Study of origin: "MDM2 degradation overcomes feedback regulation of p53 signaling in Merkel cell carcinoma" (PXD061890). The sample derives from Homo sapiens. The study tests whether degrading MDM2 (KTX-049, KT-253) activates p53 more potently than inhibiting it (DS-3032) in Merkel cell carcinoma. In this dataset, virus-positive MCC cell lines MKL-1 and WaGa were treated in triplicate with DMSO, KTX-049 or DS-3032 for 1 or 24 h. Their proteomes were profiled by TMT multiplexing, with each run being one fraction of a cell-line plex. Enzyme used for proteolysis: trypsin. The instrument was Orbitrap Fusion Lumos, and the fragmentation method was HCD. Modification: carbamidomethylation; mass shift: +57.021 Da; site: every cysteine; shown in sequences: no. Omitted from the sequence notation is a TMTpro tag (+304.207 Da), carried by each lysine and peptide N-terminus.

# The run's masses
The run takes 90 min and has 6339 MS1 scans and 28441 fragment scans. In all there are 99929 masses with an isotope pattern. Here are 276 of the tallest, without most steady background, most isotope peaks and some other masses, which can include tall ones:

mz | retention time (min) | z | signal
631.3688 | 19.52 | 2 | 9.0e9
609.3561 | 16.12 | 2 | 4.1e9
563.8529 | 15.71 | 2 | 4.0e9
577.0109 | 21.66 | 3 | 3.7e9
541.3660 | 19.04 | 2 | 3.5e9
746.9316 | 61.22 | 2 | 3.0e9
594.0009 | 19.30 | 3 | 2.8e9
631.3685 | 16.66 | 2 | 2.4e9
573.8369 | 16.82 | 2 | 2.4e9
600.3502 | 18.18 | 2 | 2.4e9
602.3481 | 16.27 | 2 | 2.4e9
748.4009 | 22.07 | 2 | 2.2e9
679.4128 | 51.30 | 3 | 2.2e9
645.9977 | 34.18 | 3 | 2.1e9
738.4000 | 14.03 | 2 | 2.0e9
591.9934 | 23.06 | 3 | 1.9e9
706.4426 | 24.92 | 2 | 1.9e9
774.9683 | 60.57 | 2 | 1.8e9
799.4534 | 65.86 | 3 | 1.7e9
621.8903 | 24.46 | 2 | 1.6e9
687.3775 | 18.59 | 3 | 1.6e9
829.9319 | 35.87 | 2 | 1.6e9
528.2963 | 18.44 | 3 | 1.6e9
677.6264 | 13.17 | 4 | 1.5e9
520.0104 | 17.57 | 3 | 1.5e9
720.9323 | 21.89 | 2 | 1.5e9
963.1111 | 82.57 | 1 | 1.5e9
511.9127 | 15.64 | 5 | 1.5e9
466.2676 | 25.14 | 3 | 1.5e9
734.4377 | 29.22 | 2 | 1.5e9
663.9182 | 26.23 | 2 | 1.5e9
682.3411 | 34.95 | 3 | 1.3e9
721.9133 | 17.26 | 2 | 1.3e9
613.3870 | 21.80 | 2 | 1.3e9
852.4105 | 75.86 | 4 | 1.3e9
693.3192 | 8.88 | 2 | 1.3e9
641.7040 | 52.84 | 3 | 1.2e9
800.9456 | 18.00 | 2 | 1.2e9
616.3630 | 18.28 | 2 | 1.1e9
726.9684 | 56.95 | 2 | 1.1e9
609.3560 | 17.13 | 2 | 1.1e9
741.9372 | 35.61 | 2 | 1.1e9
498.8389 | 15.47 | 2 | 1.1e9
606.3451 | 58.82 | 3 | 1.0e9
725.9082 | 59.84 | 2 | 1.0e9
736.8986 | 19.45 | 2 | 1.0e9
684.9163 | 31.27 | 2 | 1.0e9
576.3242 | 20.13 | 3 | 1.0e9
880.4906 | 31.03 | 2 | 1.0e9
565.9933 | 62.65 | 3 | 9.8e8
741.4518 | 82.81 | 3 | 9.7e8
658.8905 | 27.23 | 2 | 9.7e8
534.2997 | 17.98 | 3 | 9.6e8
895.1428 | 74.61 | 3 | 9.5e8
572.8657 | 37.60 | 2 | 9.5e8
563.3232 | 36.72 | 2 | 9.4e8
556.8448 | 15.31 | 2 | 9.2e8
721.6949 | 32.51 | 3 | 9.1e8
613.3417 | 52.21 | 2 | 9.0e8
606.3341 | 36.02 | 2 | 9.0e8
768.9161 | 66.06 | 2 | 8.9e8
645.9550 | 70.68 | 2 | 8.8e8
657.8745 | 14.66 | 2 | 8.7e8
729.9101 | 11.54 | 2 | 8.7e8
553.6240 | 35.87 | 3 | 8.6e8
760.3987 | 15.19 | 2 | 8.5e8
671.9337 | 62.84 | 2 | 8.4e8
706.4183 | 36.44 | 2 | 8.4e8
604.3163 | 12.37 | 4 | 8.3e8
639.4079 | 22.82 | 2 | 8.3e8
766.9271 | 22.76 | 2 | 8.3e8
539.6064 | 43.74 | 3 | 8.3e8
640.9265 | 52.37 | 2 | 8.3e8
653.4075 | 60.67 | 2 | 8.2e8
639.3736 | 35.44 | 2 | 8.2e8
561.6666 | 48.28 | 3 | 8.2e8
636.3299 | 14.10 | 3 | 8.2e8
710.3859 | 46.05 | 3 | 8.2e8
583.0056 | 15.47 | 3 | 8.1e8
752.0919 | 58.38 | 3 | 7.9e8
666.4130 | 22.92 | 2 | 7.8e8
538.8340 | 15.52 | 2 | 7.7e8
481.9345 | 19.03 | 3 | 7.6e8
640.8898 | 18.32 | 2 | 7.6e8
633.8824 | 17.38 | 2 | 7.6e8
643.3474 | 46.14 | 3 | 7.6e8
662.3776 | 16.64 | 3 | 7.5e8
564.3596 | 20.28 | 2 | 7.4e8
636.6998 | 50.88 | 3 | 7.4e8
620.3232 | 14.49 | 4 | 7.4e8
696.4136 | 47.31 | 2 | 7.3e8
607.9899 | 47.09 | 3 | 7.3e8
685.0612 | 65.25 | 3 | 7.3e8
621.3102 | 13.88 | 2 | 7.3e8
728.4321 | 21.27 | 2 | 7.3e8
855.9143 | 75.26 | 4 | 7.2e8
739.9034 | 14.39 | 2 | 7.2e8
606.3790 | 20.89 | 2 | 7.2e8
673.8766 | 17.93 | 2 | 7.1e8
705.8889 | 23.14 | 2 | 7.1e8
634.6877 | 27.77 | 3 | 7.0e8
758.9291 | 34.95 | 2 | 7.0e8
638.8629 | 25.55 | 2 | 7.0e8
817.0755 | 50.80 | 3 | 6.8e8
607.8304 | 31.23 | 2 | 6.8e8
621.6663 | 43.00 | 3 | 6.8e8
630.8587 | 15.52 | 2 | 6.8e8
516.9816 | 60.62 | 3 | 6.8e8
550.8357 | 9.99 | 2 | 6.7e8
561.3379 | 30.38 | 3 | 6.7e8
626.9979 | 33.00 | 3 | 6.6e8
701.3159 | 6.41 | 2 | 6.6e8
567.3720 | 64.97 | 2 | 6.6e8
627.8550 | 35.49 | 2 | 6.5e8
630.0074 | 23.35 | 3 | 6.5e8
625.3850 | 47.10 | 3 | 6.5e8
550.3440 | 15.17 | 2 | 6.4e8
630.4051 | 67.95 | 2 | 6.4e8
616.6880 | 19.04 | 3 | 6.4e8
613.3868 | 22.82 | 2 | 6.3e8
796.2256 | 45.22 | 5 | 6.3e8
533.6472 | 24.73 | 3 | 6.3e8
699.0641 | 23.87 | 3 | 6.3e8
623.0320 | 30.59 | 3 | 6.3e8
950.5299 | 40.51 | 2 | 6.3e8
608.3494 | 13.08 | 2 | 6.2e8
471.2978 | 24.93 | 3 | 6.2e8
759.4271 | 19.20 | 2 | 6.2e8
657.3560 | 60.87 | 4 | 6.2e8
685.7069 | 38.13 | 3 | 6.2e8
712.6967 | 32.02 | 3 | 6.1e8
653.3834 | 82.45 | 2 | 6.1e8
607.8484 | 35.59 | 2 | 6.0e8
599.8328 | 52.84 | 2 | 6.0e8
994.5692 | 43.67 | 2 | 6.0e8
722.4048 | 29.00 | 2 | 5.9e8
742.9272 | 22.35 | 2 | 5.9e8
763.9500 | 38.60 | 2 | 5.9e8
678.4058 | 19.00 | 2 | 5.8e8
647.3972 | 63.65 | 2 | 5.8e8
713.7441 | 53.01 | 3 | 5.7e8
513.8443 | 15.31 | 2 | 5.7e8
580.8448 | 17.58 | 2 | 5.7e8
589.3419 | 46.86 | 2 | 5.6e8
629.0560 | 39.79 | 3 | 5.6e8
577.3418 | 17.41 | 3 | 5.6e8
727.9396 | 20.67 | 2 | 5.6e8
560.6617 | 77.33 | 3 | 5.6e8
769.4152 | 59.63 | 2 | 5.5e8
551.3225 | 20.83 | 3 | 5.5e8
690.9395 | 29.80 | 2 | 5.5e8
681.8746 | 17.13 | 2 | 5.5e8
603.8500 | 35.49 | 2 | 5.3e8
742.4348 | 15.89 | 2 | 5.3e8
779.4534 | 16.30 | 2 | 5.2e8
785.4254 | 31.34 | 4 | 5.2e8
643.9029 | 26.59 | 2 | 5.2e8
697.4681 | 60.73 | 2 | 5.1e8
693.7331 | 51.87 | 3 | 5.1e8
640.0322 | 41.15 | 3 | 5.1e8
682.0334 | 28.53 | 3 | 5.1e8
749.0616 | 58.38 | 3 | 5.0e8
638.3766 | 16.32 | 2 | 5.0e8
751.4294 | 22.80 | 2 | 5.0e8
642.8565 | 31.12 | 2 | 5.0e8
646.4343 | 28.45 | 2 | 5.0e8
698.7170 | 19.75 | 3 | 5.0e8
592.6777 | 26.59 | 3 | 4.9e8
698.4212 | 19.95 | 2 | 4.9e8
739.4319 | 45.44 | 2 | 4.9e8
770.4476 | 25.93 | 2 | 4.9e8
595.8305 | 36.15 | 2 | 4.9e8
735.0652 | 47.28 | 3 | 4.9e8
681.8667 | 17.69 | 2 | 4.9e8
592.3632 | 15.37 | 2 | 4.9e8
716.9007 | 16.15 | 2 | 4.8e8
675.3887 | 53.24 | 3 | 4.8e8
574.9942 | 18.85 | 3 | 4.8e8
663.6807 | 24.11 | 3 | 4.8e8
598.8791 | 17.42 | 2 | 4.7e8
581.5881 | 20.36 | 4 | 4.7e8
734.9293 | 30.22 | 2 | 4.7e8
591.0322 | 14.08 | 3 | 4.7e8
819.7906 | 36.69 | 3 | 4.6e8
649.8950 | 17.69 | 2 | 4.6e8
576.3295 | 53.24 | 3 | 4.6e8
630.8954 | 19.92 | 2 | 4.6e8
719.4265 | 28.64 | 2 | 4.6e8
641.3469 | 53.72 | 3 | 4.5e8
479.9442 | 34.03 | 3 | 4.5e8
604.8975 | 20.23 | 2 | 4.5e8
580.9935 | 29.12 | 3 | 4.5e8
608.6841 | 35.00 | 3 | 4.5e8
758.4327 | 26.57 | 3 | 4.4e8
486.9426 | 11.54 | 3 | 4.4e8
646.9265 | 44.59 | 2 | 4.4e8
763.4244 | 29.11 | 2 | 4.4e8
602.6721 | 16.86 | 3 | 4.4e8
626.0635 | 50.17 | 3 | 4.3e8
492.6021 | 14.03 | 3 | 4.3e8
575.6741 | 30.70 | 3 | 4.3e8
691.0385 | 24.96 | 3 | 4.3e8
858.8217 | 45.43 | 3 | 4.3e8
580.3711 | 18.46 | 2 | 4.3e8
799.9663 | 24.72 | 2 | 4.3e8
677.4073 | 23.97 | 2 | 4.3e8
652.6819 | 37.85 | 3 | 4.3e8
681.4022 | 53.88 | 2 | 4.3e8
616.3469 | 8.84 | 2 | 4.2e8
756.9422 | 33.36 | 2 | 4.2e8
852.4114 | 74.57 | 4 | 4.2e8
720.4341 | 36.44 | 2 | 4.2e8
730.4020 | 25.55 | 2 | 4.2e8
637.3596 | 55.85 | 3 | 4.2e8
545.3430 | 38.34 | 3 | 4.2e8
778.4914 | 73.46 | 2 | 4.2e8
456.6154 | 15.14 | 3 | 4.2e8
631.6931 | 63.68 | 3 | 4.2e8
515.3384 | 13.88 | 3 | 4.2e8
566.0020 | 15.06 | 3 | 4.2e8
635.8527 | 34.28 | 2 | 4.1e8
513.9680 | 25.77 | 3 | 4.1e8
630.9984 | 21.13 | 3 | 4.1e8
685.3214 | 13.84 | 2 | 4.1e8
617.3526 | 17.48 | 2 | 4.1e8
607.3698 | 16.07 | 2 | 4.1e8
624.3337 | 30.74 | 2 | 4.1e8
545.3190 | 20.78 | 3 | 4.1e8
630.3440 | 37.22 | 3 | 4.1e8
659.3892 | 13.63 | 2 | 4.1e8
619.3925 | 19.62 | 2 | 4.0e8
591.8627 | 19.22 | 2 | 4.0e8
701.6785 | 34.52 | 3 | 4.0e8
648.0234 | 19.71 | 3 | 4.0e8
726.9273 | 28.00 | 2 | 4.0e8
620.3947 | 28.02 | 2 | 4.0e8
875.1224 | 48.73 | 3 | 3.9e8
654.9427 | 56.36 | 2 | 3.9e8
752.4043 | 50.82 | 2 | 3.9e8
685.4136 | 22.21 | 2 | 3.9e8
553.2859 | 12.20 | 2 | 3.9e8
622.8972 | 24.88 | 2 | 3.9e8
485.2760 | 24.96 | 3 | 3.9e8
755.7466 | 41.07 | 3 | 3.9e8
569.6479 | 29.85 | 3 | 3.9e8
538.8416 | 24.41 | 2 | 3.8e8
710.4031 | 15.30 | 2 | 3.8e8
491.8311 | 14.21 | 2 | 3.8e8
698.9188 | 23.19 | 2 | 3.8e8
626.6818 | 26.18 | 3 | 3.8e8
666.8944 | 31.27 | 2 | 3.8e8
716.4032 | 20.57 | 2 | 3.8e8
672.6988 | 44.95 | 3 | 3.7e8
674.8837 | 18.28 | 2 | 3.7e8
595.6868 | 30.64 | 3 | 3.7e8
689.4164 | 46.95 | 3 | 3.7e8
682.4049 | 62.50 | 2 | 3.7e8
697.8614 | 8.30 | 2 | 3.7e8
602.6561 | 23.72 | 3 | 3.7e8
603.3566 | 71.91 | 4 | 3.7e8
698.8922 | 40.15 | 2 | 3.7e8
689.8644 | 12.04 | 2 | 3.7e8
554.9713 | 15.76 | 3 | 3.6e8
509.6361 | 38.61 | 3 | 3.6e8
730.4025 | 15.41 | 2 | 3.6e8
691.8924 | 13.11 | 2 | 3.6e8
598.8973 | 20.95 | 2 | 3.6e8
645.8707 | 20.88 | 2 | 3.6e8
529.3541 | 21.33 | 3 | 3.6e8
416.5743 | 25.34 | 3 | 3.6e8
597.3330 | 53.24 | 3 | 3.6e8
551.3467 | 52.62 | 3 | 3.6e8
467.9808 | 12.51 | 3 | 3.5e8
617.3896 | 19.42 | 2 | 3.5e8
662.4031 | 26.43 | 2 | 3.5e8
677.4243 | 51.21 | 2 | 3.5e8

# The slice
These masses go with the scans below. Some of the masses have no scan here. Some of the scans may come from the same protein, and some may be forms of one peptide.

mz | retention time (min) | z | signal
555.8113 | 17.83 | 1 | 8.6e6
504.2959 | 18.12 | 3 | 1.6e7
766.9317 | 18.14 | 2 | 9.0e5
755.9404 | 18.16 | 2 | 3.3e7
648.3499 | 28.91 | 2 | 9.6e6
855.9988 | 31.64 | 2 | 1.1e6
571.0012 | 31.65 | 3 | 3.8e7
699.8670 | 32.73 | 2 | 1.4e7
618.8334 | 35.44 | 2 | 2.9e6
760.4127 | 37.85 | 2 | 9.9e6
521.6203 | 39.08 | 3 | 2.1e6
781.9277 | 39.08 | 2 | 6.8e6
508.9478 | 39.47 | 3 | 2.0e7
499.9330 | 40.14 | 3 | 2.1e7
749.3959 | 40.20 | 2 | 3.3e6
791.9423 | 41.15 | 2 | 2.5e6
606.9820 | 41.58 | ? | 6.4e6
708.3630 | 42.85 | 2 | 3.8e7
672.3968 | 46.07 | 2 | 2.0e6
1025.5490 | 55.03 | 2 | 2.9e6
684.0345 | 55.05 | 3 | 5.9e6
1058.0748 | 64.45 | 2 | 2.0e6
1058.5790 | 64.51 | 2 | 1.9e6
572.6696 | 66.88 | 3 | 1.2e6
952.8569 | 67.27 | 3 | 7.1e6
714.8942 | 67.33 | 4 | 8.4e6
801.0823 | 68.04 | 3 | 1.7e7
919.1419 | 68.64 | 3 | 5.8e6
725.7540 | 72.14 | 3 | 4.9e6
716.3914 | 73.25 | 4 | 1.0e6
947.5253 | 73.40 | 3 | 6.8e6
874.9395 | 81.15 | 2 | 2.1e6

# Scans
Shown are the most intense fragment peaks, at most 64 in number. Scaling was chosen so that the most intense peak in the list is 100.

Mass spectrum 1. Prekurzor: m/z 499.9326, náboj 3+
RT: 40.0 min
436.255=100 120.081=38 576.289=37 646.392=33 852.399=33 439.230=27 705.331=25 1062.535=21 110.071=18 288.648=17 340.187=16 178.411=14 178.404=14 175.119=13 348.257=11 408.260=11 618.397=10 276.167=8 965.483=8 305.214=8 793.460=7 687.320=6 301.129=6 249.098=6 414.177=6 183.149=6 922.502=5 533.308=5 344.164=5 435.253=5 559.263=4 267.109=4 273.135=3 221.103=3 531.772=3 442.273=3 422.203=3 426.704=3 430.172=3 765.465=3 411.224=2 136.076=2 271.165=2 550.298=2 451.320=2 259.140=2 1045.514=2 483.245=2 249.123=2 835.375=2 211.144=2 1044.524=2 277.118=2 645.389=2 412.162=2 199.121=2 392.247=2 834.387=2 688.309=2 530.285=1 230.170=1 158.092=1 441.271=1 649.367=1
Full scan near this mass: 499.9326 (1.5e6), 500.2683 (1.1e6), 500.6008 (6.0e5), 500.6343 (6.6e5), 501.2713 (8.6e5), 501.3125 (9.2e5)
Assignments: 175.119 y(1), 276.167 y(2), 439.230 y(3), 576.289 y(4), 288.648 y(4)++, 705.331 y(5), 852.399 y(6), 426.704 y(6)++, 965.483 y(7), 483.245 y(7)++, 1062.535 y(8), 531.772 y(8)++, 436.255 b(1), 533.308 b(2), 646.392 b(3), 793.460 b(4), 922.502 b(5), 530.285 b(6)++, 158.092 y(1)-NH3, 259.140 y(2)-NH3, 422.203 y(3)-NH3, 559.263 y(4)-NH3, 687.320 y(5)-H2O, 688.309 y(5)-NH3, 344.164 y(5)-H2O++, 834.387 y(6)-H2O, 835.375 y(6)-NH3, 1044.524 y(8)-H2O, 1045.514 y(8)-NH3, 408.260 a(1), 618.397 a(3), 765.465 a(4), 183.149 internal PL-CO, 211.144 internal PL, 249.098 internal EH-H2O, 249.123 internal FE-CO, 267.109 internal EH, 273.135 internal HY-CO, 277.118 internal FE, 301.129 internal HY, 412.162 internal EHY-H2O, 414.177 internal FEH, 430.172 internal EHY, 110.071 imm. H, 120.081 imm. F, 136.076 imm. Y, 305.214 whole tag
Top hit: MPLFEHYTR (0.99)

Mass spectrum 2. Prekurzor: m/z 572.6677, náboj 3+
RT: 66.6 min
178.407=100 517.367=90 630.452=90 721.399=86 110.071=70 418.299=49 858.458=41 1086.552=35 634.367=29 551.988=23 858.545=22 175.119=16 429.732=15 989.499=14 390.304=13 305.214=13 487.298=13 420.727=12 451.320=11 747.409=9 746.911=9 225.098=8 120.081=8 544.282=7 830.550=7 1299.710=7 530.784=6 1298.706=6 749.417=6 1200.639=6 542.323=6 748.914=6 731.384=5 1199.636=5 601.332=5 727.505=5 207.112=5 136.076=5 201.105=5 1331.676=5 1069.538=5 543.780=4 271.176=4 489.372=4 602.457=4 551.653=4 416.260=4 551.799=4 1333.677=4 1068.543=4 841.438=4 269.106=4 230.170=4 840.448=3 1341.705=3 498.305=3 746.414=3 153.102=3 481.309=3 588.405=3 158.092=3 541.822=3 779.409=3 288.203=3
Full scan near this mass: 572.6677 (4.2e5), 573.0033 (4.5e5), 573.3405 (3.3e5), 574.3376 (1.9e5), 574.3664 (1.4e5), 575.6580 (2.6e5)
Assignments: 175.119 y(1), 288.203 y(2), 416.260 y(3), 487.298 y(4), 634.367 y(5), 721.399 y(6), 858.458 y(7), 429.732 y(7)++, 989.499 y(8), 1086.552 y(9), 543.780 y(9)++, 1199.636 y(10), 1298.706 y(11), 418.299 b(1), 517.367 b(2), 630.452 b(3), 727.505 b(4), 858.545 b(5), 498.305 b(6)++, 541.822 b(7)++, 158.092 y(1)-NH3, 271.176 y(2)-NH3, 840.448 y(7)-H2O, 841.438 y(7)-NH3, 420.727 y(7)-H2O++, 1068.543 y(9)-H2O, 390.304 a(1), 489.372 a(2), 602.457 a(3), 830.550 a(5), 225.098 internal HS, 269.106 internal MH, 110.071 imm. H, 120.081 imm. F, 305.214 whole tag, 1069.538 y(9)-H2O isotope, 1200.639 y(10) isotope, 1299.710 y(11) isotope
Top hit: IVLPMHSFAQLR (0.99)

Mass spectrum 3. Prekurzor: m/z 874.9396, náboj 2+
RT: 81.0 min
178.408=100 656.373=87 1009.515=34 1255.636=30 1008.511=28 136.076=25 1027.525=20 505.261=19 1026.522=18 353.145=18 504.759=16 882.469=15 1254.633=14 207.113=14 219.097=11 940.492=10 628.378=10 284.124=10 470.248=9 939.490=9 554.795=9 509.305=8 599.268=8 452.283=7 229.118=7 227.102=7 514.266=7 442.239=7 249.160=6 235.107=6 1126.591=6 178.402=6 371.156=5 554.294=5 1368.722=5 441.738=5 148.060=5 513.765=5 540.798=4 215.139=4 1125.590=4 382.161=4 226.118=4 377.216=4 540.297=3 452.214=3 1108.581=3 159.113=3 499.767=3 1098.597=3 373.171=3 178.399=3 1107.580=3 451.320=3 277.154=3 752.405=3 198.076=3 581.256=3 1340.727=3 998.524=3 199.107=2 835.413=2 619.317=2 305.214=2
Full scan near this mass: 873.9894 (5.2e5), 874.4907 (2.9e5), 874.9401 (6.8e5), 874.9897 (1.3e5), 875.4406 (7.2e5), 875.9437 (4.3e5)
Assignments: 148.060 y(1), 219.097 y(2), 382.161 y(3), 452.283 b(1), 509.305 b(2), 656.373 b(3), 882.469 b(5), 939.490 b(6), 1026.522 b(7), 1125.590 b(8), 1254.633 b(9), 1008.511 b(7)-H2O, 1107.580 b(8)-H2O, 628.378 a(3), 998.524 a(7), 284.124 internal PEG, 371.156 internal PEGS, 373.171 internal EGSV, 599.268 internal PEGSVE, 136.076 imm. Y, 305.214 whole tag, 940.492 b(6) isotope, 1009.515 b(7)-H2O isotope, 1027.525 b(7) isotope, 1108.581 b(8)-H2O isotope
Top hit: FGFPEGSVELYAE (0.99)

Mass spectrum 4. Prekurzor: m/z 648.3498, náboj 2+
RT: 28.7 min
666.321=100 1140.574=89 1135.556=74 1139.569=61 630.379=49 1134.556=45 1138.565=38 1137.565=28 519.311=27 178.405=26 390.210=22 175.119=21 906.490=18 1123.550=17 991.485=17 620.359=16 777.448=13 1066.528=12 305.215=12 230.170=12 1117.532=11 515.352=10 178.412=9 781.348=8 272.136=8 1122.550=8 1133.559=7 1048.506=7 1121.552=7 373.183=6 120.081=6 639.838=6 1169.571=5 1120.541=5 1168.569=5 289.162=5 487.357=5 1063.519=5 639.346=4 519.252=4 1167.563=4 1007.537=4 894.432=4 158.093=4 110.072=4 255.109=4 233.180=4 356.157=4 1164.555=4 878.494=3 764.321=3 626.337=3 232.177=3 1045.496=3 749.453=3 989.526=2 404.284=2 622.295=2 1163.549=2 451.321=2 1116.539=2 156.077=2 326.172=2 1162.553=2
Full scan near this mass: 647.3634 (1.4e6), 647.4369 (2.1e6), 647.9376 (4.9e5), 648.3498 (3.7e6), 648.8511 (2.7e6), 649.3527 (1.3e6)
Assignments: 175.119 y(1), 289.162 y(2), 390.210 y(3), 519.252 y(4), 666.321 y(5), 781.348 y(6), 894.432 y(7), 515.352 b(2), 630.379 b(3), 777.448 b(4), 906.490 b(5), 1007.537 b(6), 158.093 y(1)-NH3, 272.136 y(2)-NH3, 373.183 y(3)-NH3, 764.321 y(6)-NH3, 989.526 b(6)-H2O, 487.357 a(2), 749.453 a(4), 878.494 a(5), 639.346 parent-H2O++, 639.838 parent-NH3++, 120.081 imm. F, 305.215 whole tag
Top hit: PIDFETNR (0.99)

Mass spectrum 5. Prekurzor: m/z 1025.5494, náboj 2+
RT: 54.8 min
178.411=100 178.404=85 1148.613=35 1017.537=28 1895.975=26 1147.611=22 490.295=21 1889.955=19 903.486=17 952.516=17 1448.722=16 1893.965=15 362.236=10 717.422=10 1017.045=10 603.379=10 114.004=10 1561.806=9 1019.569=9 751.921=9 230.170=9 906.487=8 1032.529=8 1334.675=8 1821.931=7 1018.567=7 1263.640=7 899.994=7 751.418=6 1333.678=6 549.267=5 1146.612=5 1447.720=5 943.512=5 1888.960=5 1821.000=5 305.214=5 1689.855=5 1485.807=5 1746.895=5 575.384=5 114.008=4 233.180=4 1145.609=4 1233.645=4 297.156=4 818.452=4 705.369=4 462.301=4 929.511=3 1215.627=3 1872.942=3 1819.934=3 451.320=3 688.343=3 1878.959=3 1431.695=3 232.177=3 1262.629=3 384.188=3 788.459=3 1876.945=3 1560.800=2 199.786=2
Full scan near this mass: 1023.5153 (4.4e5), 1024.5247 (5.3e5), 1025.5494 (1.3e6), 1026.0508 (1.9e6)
Assignments: 549.267 y(5), 705.369 y(6), 818.452 y(7), 1018.567 y(9), 1147.611 y(10), 1262.629 y(11), 1333.678 y(12), 1447.720 y(13), 1560.800 y(14), 362.236 b(1), 490.295 b(2), 603.379 b(3), 717.422 b(4), 788.459 b(5), 903.486 b(6), 1032.529 b(7), 1145.609 b(8), 751.418 b(11)++, 688.343 y(6)-NH3, 1215.627 b(9)-NH3, 462.301 a(2), 575.384 a(3), 1017.045 parent-NH3++, 297.156 internal PAQ, 384.188 internal PAQS, 305.214 whole tag, 751.921 b(11)++ isotope, 1019.569 y(9) isotope, 1146.612 b(8) isotope, 1334.675 y(12) isotope
Top hit: GQLNADEISLRPAQSF (0.99)

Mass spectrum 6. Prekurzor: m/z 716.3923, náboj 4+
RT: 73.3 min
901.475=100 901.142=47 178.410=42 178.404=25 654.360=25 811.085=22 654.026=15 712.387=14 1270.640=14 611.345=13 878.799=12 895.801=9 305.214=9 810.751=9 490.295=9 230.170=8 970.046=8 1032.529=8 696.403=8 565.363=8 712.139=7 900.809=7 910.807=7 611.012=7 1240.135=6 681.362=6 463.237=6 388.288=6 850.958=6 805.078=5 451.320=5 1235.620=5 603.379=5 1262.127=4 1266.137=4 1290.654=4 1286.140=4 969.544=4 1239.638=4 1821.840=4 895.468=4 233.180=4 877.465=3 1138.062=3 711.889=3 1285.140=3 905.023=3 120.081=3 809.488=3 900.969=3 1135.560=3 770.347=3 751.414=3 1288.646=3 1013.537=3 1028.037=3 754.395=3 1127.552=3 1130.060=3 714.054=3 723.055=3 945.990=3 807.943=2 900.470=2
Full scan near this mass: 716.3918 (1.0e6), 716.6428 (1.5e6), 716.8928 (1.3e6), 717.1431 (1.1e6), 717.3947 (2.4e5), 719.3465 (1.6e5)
Assignments: none
Top hit: not identified

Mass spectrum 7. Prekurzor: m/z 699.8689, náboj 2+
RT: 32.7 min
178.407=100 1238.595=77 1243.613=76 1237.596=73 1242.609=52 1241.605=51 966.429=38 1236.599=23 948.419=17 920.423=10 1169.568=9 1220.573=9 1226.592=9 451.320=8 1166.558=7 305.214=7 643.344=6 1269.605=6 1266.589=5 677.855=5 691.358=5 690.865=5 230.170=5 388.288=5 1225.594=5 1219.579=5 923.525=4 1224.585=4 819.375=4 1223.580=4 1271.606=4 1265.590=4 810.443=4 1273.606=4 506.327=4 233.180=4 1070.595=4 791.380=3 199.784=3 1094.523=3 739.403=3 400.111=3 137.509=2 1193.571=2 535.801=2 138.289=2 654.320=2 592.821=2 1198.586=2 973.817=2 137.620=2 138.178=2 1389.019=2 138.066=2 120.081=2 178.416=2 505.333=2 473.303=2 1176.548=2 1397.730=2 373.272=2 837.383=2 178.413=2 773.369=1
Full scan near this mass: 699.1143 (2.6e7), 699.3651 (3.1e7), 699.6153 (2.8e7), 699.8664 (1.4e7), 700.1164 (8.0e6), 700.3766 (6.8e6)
Assignments: none
Top hit: none found

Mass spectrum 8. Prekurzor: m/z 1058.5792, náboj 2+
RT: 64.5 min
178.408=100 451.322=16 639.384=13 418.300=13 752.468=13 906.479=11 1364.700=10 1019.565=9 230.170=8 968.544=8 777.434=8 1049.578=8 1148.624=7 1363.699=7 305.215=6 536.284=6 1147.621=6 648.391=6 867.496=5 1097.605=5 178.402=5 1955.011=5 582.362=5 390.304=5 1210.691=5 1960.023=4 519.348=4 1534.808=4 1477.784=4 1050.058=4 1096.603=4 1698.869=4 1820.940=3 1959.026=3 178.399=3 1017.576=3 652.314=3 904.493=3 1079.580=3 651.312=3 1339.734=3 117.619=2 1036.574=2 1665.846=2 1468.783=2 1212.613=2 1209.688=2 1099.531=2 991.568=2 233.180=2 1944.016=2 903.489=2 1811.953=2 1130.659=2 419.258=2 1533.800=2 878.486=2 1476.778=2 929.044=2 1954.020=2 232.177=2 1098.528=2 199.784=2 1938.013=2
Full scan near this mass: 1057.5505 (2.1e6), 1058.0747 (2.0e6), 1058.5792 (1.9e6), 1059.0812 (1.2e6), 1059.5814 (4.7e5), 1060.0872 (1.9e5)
Assignments: 451.322 y(1), 582.362 y(2), 639.384 y(3), 752.468 y(4), 867.496 y(5), 968.544 y(6), 1096.603 y(7), 1209.688 y(8), 418.300 b(1), 519.348 b(2), 648.391 b(3), 777.434 b(4), 906.479 b(5), 1019.565 b(6), 1147.621 b(7), 1363.699 b(9), 1476.778 b(10), 1533.800 b(11), 1079.580 y(7)-NH3, 390.304 a(1), 878.486 a(5), 991.568 a(6), 1049.578 parent-NH3++, 305.215 whole tag, 1097.605 y(7) isotope, 1148.624 b(7) isotope, 1210.691 y(8) isotope, 1364.700 b(9) isotope, 1477.784 b(10) isotope, 1534.808 b(11) isotope
Top hit: LTEEELQTDLGMK as its M+1 isotope (0.99)

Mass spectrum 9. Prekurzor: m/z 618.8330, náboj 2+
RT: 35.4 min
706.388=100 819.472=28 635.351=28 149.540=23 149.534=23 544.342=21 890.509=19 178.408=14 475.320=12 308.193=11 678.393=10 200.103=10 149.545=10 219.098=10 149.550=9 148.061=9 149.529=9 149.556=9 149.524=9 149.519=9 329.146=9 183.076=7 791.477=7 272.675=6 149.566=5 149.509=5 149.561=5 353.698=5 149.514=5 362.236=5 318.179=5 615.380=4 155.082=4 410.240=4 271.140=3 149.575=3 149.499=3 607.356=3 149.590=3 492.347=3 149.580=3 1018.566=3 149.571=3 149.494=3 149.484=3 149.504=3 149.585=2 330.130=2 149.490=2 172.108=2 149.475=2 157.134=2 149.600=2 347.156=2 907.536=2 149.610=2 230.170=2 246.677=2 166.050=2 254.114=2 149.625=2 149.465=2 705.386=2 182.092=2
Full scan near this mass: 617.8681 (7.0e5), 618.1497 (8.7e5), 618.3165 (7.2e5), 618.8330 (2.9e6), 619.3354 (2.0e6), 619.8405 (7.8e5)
Assignments: 148.061 y(1), 219.098 y(2), 347.156 y(3), 362.236 b(1), 475.320 b(2), 635.351 b(3), 706.388 b(4), 819.472 b(5), 890.509 b(6), 1018.566 b(7), 329.146 y(3)-H2O, 330.130 y(3)-NH3, 607.356 a(3), 678.393 a(4), 791.477 a(5), 172.108 internal AQ-CO, 200.103 internal AQ, 271.140 internal AQA
Top hit: GLCAIAQAE (0.99)

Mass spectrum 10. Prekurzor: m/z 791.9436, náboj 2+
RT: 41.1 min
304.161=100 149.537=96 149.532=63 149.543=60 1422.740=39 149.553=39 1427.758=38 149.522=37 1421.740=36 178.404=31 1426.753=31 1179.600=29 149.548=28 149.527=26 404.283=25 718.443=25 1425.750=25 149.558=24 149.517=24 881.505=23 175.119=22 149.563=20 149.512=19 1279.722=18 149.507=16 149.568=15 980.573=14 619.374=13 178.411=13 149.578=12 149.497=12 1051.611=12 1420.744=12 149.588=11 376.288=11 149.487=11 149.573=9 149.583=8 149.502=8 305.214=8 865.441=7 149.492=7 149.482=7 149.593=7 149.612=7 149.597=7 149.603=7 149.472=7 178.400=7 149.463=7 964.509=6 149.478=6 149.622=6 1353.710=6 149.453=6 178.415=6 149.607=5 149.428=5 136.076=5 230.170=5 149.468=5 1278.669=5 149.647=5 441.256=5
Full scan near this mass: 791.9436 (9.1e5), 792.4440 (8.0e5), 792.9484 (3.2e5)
Assignments: 175.119 y(1), 304.161 y(2), 865.441 y(7), 964.509 y(8), 1179.600 y(10), 404.283 b(1), 619.374 b(3), 718.443 b(4), 881.505 b(5), 980.573 b(6), 1051.611 b(7), 1279.722 b(9), 376.288 a(1), 136.076 imm. Y, 305.214 whole tag
Top hit: VSQVYVAIDER (0.99)

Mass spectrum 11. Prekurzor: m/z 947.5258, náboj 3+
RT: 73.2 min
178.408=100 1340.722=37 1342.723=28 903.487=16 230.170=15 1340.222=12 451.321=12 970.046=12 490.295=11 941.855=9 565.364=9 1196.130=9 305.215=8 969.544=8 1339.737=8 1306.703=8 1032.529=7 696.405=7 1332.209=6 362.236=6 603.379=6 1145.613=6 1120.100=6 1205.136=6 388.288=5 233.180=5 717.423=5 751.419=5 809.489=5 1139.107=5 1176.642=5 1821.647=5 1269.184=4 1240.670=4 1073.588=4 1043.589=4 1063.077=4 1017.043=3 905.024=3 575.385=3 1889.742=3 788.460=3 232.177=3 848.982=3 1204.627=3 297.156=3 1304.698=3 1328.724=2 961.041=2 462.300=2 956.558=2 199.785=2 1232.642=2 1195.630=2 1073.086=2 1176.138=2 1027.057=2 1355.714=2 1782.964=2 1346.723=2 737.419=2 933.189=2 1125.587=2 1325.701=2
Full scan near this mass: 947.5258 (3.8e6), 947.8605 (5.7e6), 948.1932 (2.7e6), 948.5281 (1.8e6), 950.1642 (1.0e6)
Compared with scan 5, this peptide measures about 790.47 Da heavier. The peaks in common include that scan's b(2), b(3), b(4), b(5), b(6), b(7), b(8) and b(11)++. Shifted by that mass: scan 5's y(5) to 1339.737 (y(9) here).
Assignments: 451.321 y(1), 565.364 y(2), 696.405 y(3), 809.489 y(4), 956.558 y(5), 1043.589 y(6), 1339.737 y(9), 905.024 y(13)++, 969.544 y(14)++, 1027.057 y(15)++, 1176.138 y(18)++, 362.236 b(1), 490.295 b(2), 603.379 b(3), 717.423 b(4), 788.460 b(5), 903.487 b(6), 1032.529 b(7), 1145.613 b(8), 1232.642 b(9), 751.419 b(11)++, 1073.086 b(17)++, 1195.630 b(19)++, 961.041 y(14)-NH3++, 462.300 a(2), 575.385 a(3), 941.855 parent-NH3+++, 297.156 internal PAQ, 305.215 whole tag, 970.046 y(14)++ isotope, 1073.588 b(17)++ isotope, 1176.642 y(18)++ isotope
Top hit: GQLNADEISLRPAQSFLMNK (0.99)

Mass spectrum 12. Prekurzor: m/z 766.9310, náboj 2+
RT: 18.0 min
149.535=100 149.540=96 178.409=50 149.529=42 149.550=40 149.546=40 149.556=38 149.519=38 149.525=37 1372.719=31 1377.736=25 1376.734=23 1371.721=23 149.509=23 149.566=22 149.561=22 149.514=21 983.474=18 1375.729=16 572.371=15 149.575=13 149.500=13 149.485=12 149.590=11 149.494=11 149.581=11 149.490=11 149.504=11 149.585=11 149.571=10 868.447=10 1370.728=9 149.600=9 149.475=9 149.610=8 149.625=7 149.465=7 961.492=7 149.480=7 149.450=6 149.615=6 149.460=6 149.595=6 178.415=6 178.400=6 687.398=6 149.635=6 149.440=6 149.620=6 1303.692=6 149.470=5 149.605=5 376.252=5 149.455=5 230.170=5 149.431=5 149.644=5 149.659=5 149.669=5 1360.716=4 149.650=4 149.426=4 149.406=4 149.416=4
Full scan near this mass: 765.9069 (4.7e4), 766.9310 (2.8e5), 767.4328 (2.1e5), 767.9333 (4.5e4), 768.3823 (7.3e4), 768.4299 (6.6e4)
Assignments: none
Top hit: unassigned

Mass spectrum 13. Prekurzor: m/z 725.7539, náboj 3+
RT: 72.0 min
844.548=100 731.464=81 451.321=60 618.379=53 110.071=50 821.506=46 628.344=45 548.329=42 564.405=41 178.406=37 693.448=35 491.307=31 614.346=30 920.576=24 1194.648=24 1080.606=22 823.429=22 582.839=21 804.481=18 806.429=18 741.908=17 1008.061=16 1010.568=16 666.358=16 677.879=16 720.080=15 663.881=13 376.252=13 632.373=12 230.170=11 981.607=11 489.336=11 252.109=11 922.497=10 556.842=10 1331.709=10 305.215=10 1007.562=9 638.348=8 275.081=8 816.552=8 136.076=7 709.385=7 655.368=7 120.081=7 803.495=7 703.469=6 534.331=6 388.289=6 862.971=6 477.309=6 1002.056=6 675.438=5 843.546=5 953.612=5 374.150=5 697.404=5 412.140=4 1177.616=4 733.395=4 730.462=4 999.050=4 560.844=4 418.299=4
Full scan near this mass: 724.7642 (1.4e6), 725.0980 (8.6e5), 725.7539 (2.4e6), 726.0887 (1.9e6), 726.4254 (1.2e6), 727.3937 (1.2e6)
Assignments: 451.321 y(1), 564.405 y(2), 693.448 y(3), 821.506 y(4), 920.576 y(5), 1080.606 y(6), 1194.648 y(7), 1331.709 y(8), 666.358 y(8)++, 376.252 b(1), 489.336 b(2), 618.379 b(3), 731.464 b(4), 844.548 b(5), 981.607 b(6), 491.307 b(6)++, 548.329 b(7)++, 628.344 b(8)++, 677.879 b(9)++, 741.908 b(10)++, 806.429 b(11)++, 862.971 b(12)++, 675.438 y(3)-H2O, 803.495 y(4)-H2O, 804.481 y(4)-NH3, 1177.616 y(7)-NH3, 733.395 b(10)-NH3++, 703.469 a(4), 816.552 a(5), 953.612 a(6), 720.080 parent-NH3+++, 252.109 internal HN, 275.081 internal NC, 374.150 internal NCV, 412.140 internal HNC, 110.071 imm. H, 305.215 whole tag
Top hit: ALELLHNCVQELK (0.99)

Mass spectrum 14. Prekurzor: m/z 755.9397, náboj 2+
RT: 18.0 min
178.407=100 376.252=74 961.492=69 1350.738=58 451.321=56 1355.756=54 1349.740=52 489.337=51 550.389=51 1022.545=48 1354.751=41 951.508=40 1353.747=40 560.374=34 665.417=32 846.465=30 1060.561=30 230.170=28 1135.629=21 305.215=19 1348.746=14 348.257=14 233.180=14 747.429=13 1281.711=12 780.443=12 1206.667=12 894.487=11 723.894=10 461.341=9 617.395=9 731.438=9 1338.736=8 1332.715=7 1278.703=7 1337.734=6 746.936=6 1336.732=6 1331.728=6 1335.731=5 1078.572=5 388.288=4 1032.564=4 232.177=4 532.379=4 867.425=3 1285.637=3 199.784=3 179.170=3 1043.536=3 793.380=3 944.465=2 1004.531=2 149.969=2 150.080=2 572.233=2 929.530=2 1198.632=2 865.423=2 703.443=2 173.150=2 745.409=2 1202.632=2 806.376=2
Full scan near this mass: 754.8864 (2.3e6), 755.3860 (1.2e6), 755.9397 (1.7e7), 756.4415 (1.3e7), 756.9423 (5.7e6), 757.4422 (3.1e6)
Assignments: 451.321 y(1), 550.389 y(2), 665.417 y(3), 780.443 y(4), 894.487 y(5), 951.508 y(6), 1022.545 y(7), 1135.629 y(8), 376.252 b(1), 489.337 b(2), 560.374 b(3), 617.395 b(4), 731.438 b(5), 846.465 b(6), 961.492 b(7), 1060.561 b(8), 1004.531 y(7)-H2O, 944.465 b(7)-NH3, 1043.536 b(8)-NH3, 348.257 a(1), 461.341 a(2), 532.379 a(3), 703.443 a(5), 1032.564 a(8), 746.936 parent-H2O++, 747.429 parent-NH3++, 305.215 whole tag
Top hit: AIAGNDDVK (0.99)

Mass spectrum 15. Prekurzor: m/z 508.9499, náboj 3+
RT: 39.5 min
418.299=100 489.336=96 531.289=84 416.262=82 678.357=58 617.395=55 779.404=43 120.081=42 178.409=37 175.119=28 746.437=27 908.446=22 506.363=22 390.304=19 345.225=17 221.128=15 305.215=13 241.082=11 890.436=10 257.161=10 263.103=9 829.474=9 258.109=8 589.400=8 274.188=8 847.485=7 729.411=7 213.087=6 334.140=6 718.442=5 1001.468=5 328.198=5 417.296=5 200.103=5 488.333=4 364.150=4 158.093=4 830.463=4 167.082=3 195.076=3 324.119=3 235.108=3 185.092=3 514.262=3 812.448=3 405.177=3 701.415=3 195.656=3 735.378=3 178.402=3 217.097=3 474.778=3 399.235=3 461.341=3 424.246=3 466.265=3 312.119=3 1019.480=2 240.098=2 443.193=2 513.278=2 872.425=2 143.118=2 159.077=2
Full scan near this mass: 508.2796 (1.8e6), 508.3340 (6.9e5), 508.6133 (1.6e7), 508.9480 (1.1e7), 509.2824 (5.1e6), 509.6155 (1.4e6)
Assignments: 175.119 y(1), 274.188 y(2), 345.225 y(3), 416.262 y(4), 531.289 y(5), 678.357 y(6), 779.404 y(7), 908.446 y(8), 418.299 b(1), 489.336 b(2), 617.395 b(3), 746.437 b(4), 847.485 b(5), 158.093 y(1)-NH3, 257.161 y(2)-NH3, 328.198 y(3)-NH3, 399.235 y(4)-NH3, 513.278 y(5)-H2O, 514.262 y(5)-NH3, 890.436 y(8)-H2O, 1019.480 y(9)-NH3, 729.411 b(4)-NH3, 829.474 b(5)-H2O, 830.463 b(5)-NH3, 390.304 a(1), 461.341 a(2), 589.400 a(3), 718.442 a(4), 200.103 internal AQ, 235.108 internal FD-CO, 240.098 internal QE-H2O, 258.109 internal QE, 263.103 internal FD, 334.140 internal FDA, 364.150 internal TFD, 405.177 internal FDAA, 120.081 imm. F, 305.215 whole tag
Top hit: IAQETFDAAVR (0.99)

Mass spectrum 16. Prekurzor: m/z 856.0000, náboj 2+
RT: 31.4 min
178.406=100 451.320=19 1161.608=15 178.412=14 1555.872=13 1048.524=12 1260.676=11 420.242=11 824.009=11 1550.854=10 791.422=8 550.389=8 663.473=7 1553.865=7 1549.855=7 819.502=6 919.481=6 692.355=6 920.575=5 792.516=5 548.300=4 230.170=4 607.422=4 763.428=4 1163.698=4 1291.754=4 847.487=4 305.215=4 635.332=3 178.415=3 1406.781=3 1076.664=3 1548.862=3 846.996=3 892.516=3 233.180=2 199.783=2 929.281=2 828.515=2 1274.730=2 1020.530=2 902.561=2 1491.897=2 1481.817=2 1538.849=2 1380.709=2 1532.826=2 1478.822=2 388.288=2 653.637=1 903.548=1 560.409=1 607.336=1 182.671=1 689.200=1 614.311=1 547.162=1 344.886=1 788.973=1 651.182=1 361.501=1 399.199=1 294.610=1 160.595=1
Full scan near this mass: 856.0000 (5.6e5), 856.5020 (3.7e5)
Assignments: 451.320 y(1), 550.389 y(2), 663.473 y(3), 792.516 y(4), 920.575 y(5), 1076.664 y(7), 1163.698 y(8), 1291.754 y(9), 420.242 b(1), 548.300 b(2), 635.332 b(3), 692.355 b(4), 791.422 b(5), 919.481 b(6), 1048.524 b(7), 1161.608 b(8), 1260.676 b(9), 902.561 y(5)-H2O, 903.548 y(5)-NH3, 1274.730 y(9)-NH3, 607.336 a(3), 763.428 a(5), 1020.530 a(7), 846.996 parent-H2O++, 847.487 parent-NH3++, 305.215 whole tag
Top hit: DQSGVQELVK (0.99)

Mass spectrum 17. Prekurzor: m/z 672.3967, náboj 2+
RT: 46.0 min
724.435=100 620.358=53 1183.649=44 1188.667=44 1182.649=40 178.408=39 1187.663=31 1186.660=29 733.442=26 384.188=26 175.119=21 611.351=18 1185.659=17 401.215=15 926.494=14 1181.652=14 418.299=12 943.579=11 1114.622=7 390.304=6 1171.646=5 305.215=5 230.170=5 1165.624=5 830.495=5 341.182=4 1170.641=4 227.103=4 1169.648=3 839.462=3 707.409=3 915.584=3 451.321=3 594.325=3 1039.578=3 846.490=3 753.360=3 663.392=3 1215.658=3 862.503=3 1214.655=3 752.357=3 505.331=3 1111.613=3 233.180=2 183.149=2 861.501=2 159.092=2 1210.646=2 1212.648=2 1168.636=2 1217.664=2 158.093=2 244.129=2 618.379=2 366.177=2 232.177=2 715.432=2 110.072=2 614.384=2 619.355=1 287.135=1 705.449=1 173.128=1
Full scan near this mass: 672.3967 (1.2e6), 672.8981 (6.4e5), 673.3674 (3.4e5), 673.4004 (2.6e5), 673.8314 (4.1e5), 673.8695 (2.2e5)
Assignments: 175.119 y(1), 401.215 y(3), 611.351 y(5), 724.435 y(6), 839.462 y(7), 926.494 y(8), 418.299 b(1), 505.331 b(2), 620.358 b(3), 733.442 b(4), 830.495 b(5), 943.579 b(6), 158.093 y(1)-NH3, 287.135 y(2)-NH3, 384.188 y(3)-NH3, 594.325 y(5)-NH3, 707.409 y(6)-NH3, 715.432 b(4)-H2O, 390.304 a(1), 705.449 a(4), 915.584 a(6), 663.392 parent-H2O++, 227.103 internal PE, 305.215 whole tag
Top hit: ISDIPIPER (0.99)

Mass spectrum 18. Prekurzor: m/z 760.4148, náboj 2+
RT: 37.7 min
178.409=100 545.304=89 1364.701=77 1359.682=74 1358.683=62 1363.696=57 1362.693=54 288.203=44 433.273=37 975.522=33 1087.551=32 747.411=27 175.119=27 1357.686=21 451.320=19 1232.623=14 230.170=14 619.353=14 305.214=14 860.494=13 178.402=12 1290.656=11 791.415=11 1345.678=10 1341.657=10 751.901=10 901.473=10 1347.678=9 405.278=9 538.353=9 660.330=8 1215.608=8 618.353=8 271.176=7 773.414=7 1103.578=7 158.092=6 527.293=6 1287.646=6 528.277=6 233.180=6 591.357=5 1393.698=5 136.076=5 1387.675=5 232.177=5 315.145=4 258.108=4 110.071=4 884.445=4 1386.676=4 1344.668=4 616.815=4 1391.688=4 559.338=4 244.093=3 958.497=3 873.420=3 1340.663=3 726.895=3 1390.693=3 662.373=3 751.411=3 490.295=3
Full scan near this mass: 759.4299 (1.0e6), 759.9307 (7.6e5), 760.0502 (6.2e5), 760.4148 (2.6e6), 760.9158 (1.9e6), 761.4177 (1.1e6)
Assignments: 175.119 y(1), 288.203 y(2), 545.304 y(4), 660.330 y(5), 773.414 y(6), 901.473 y(7), 1087.551 y(8), 433.273 b(1), 619.353 b(2), 747.411 b(3), 860.494 b(4), 975.522 b(5), 1103.578 b(6), 1232.623 b(7), 158.092 y(1)-NH3, 271.176 y(2)-NH3, 527.293 y(4)-H2O, 528.277 y(4)-NH3, 884.445 y(7)-NH3, 958.497 b(5)-NH3, 405.278 a(1), 591.357 a(2), 751.411 parent-H2O++, 751.901 parent-NH3++, 305.214 whole tag
Top hit: QWQLDQELR (0.99)

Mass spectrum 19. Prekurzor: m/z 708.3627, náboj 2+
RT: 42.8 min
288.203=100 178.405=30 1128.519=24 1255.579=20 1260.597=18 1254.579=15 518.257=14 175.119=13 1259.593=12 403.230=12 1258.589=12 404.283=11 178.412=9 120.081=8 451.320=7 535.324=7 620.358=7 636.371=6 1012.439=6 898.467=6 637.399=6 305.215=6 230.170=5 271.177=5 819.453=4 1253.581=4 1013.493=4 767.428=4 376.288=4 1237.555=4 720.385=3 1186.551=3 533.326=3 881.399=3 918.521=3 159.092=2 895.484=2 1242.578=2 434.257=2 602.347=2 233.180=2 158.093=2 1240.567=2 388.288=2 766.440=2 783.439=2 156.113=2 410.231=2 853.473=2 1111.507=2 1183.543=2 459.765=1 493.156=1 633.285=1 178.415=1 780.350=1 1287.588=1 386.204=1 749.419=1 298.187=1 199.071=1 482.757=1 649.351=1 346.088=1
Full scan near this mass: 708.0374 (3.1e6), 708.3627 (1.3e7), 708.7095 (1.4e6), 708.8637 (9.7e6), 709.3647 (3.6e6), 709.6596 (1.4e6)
Assignments: 175.119 y(1), 288.203 y(2), 403.230 y(3), 518.257 y(4), 633.285 y(5), 780.350 y(6), 881.399 y(7), 1012.439 y(8), 404.283 b(1), 535.324 b(2), 636.371 b(3), 783.439 b(4), 898.467 b(5), 1013.493 b(6), 1128.519 b(7), 158.093 y(1)-NH3, 271.177 y(2)-NH3, 386.204 y(3)-NH3, 376.288 a(1), 346.088 internal DDD, 493.156 internal FDDD, 120.081 imm. F, 305.215 whole tag
Top hit: VMTFDDDIR (0.99)

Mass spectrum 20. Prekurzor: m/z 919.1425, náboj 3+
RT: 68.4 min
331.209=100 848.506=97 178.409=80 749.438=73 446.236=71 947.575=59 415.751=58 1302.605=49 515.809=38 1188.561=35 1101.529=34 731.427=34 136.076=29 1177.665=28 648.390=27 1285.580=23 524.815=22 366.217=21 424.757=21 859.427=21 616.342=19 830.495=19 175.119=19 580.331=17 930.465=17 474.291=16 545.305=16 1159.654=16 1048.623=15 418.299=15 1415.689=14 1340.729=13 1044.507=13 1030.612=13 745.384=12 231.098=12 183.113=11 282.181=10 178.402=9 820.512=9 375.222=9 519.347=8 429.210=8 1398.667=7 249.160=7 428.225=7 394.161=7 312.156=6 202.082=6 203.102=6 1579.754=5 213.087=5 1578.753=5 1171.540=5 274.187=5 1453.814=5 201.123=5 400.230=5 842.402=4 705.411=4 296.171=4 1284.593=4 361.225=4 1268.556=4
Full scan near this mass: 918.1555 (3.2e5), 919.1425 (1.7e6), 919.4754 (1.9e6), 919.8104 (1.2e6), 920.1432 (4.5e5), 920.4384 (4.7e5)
Assignments: 175.119 y(1), 274.187 y(2), 331.209 y(3), 446.236 y(4), 545.305 y(5), 616.342 y(6), 745.384 y(7), 859.427 y(8), 930.465 y(9), 1044.507 y(10), 1101.529 y(11), 1188.561 y(12), 1302.605 y(13), 1415.689 y(14), 1578.753 y(15), 418.299 b(1), 519.347 b(2), 648.390 b(3), 749.438 b(4), 848.506 b(5), 947.575 b(6), 1048.623 b(7), 1177.665 b(8), 1340.729 b(9), 1453.814 b(10), 428.225 y(4)-H2O, 429.210 y(4)-NH3, 842.402 y(8)-NH3, 1171.540 y(12)-NH3, 1284.593 y(13)-H2O, 1285.580 y(13)-NH3, 1398.667 y(14)-NH3, 731.427 b(4)-H2O, 830.495 b(5)-H2O, 1030.612 b(7)-H2O, 1159.654 b(8)-H2O, 820.512 a(5), 183.113 internal TV-H2O, 201.123 internal TV, 202.082 internal NS, 203.102 internal TE-CO, 213.087 internal TE-H2O, 231.098 internal TE, 394.161 internal TEY, 136.076 imm. Y, 1579.754 y(15) isotope
Top hit: LTETVVTEYLNSGNANEAVN[Deamidated]GVR (0.99)

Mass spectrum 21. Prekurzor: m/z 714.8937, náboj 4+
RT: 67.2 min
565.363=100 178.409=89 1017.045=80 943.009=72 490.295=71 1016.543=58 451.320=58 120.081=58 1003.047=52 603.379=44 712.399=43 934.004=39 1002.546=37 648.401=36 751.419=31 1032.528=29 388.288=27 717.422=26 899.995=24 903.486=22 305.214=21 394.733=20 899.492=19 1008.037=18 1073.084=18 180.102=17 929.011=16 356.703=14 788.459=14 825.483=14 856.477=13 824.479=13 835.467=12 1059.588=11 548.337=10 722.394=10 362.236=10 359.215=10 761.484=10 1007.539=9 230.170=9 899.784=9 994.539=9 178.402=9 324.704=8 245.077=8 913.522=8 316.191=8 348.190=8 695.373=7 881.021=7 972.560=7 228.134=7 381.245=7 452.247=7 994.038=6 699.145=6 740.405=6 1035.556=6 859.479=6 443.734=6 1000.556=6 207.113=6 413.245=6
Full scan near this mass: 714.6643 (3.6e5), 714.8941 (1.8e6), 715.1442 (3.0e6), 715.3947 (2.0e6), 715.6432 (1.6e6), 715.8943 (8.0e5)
Relative to scan 11, the neutral mass is about 15.99 Da heavier. Recurring here: scan 11's b(4), b(5), b(6), b(7), b(11)++, b(17)++, y(1) and y(2). Shifted by that mass: that scan's y(3) to 712.399, y(4) to 825.483, y(5) to 972.560, y(6) to 1059.588.
Assignments: 451.320 y(1), 565.363 y(2), 712.399 y(3), 356.703 y(3)++, 825.483 y(4), 413.245 y(4)++, 972.560 y(5), 1059.588 y(6), 856.477 y(12)++, 362.236 b(1), 490.295 b(2), 603.379 b(3), 717.422 b(4), 788.459 b(5), 903.486 b(6), 1032.528 b(7), 751.419 b(11)++, 835.467 b(13)++, 899.492 b(14)++, 943.009 b(15)++, 1016.543 b(16)++, 1073.084 b(17)++, 548.337 y(2)-NH3, 648.401 y(3)-CH4SO, 695.373 y(3)-NH3, 324.704 y(3)-CH4SO++, 348.190 y(3)-NH3++, 761.484 y(4)-CH4SO, 381.245 y(4)-CH4SO++, 824.479 y(12)-CH4SO++, 934.004 b(15)-H2O++, 1007.539 b(16)-H2O++, 1008.037 b(16)-NH3++, 228.134 internal LN, 245.077 internal DE, 120.081 imm. F, 305.214 whole tag, 899.995 b(14)++ isotope, 1017.045 b(16)++ isotope
Top hit: GQLNADEISLRPAQSFLM[Oxidation]NK (0.99)

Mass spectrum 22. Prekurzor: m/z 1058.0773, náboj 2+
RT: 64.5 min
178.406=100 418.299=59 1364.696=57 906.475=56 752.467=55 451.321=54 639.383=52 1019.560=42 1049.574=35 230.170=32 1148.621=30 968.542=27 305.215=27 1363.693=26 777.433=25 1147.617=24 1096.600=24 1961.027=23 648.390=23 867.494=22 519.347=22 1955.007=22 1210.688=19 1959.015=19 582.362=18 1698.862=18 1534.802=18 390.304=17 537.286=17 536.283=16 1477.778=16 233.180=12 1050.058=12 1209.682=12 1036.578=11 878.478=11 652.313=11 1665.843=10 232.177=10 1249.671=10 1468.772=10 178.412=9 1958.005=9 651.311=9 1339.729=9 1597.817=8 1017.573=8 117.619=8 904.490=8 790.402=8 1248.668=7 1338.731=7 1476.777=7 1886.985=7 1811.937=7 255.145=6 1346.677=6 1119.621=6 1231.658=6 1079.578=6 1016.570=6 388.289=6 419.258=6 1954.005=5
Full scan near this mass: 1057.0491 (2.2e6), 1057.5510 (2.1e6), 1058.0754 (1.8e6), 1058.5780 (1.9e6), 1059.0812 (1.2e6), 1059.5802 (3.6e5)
Assignments: 451.321 y(1), 582.362 y(2), 639.383 y(3), 752.467 y(4), 867.494 y(5), 968.542 y(6), 1096.600 y(7), 1209.682 y(8), 1338.731 y(9), 418.299 b(1), 519.347 b(2), 648.390 b(3), 777.433 b(4), 906.475 b(5), 1019.560 b(6), 1147.617 b(7), 1248.668 b(8), 1363.693 b(9), 1476.777 b(10), 1079.578 y(7)-NH3, 790.402 y(11)-NH3++, 1346.677 b(9)-NH3, 390.304 a(1), 878.478 a(5), 1119.621 a(7), 1049.574 parent-NH3++, 305.215 whole tag, 1148.621 b(7) isotope, 1249.671 b(8) isotope, 1339.729 y(9) isotope
Top hit: LTEEELQTDLGMK (0.99)

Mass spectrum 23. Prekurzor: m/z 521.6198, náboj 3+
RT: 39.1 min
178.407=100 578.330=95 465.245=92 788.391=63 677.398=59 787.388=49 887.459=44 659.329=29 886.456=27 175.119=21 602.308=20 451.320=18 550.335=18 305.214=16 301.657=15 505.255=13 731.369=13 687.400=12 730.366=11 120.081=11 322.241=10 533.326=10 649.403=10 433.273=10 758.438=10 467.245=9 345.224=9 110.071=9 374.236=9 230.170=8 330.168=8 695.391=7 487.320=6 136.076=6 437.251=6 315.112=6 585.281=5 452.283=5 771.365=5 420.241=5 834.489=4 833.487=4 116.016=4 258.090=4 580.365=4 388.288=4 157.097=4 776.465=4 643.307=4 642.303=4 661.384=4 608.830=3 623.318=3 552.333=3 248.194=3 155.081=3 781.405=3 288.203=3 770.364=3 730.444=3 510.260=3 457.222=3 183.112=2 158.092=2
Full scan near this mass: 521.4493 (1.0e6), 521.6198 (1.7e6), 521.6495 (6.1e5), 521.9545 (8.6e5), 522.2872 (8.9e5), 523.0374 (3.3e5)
Assignments: 175.119 y(1), 288.203 y(2), 345.224 y(3), 505.255 y(4), 602.308 y(5), 301.657 y(5)++, 659.329 y(6), 330.168 y(6)++, 730.366 y(7), 787.388 y(8), 886.456 y(9), 465.245 b(1), 578.330 b(2), 677.398 b(3), 776.465 b(4), 833.487 b(5), 158.092 y(1)-NH3, 585.281 y(5)-NH3, 642.303 y(6)-NH3, 770.364 y(8)-NH3, 437.251 a(1), 550.335 a(2), 649.403 a(3), 155.081 internal GP, 157.097 internal VG, 258.090 internal PC, 315.112 internal GPC, 305.214 whole tag, 834.489 b(5) isotope
Top hit: CLVVGAGPCGLR (0.99)

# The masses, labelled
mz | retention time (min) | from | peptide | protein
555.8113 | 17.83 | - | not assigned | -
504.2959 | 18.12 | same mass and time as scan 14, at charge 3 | AIAGNDDVK | ARMC6
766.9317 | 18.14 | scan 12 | not assigned | -
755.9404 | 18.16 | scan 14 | AIAGNDDVK | ARMC6
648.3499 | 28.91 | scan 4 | PIDFETNR | CDH2
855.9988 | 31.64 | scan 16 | DQSGVQELVK | ARMC6
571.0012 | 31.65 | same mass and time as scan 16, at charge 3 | DQSGVQELVK | ARMC6
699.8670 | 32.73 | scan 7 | not assigned | -
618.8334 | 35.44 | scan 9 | GLCAIAQAE | RPS3
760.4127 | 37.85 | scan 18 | QWQLDQELR | MICAL1
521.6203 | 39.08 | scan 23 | CLVVGAGPCGLR | MICAL1
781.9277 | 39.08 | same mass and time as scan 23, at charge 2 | CLVVGAGPCGLR | MICAL1
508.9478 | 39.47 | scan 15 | IAQETFDAAVR | ARMC6
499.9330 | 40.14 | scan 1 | MPLFEHYTR | LAP3
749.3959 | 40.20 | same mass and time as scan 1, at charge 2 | MPLFEHYTR | LAP3
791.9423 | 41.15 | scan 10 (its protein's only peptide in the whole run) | VSQVYVAIDER | PIKFYVE (rests on one peptide)
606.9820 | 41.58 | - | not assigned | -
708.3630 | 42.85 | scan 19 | VMTFDDDIR | ARMC6
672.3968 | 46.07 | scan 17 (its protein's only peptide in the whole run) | ISDIPIPER | DPY19L4 (rests on one peptide)
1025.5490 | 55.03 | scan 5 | GQLNADEISLRPAQSF | EIF4G2
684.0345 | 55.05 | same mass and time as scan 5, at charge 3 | GQLNADEISLRPAQSF | EIF4G2
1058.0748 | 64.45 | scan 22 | LTEEELQTDLGMK | SARM1
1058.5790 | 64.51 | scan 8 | LTEEELQTDLGMK as its M+1 isotope | SARM1
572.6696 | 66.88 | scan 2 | IVLPMHSFAQLR | TRAPPC10
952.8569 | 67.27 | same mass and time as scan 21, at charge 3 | GQLNADEISLRPAQSFLM[Oxidation]NK | EIF4G2
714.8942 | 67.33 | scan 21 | GQLNADEISLRPAQSFLM[Oxidation]NK | EIF4G2
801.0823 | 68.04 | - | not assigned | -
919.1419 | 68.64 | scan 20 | LTETVVTEYLNSGNANEAVN[Deamidated]GVR | EIF4G2
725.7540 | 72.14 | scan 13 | ALELLHNCVQELK | TRAPPC10
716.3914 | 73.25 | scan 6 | not assigned | -
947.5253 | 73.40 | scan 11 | GQLNADEISLRPAQSFLMNK | EIF4G2
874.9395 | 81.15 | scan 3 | FGFPEGSVELYAE | RPS3

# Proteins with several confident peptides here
- Scans 2 and 13: 2 peptides of Trafficking protein particle complex subunit 10 (TRAPPC10, P48553). These scans cover residues 331-343 and 578-589 of its 1259 residues.
- Scans 3 and 9: 2 peptides of Small ribosomal subunit protein uS3 (RPS3, P23396). These scans cover residues 77-89 and 95-103 of its 243 residues.
- Scans 5, 11, 20 and 21: 3 peptides of Eukaryotic translation initiation factor 4 gamma 2 (EIF4G2, P78344). These scans cover residues 465-484 and 547-569 of its 907 residues.
- Scans 14, 15, 16 and 19: 4 peptides of Armadillo repeat-containing protein 6 (ARMC6, Q6NXE6). These scans cover residues 31-41, 248-256, 336-345 and 353-361 of its 501 residues.
- Scans 18 and 23: 2 peptides of [F-actin]-monooxygenase MICAL1 (MICAL1, Q8TDZ2). These scans cover residues 87-98 and 1004-1012 of its 1067 residues.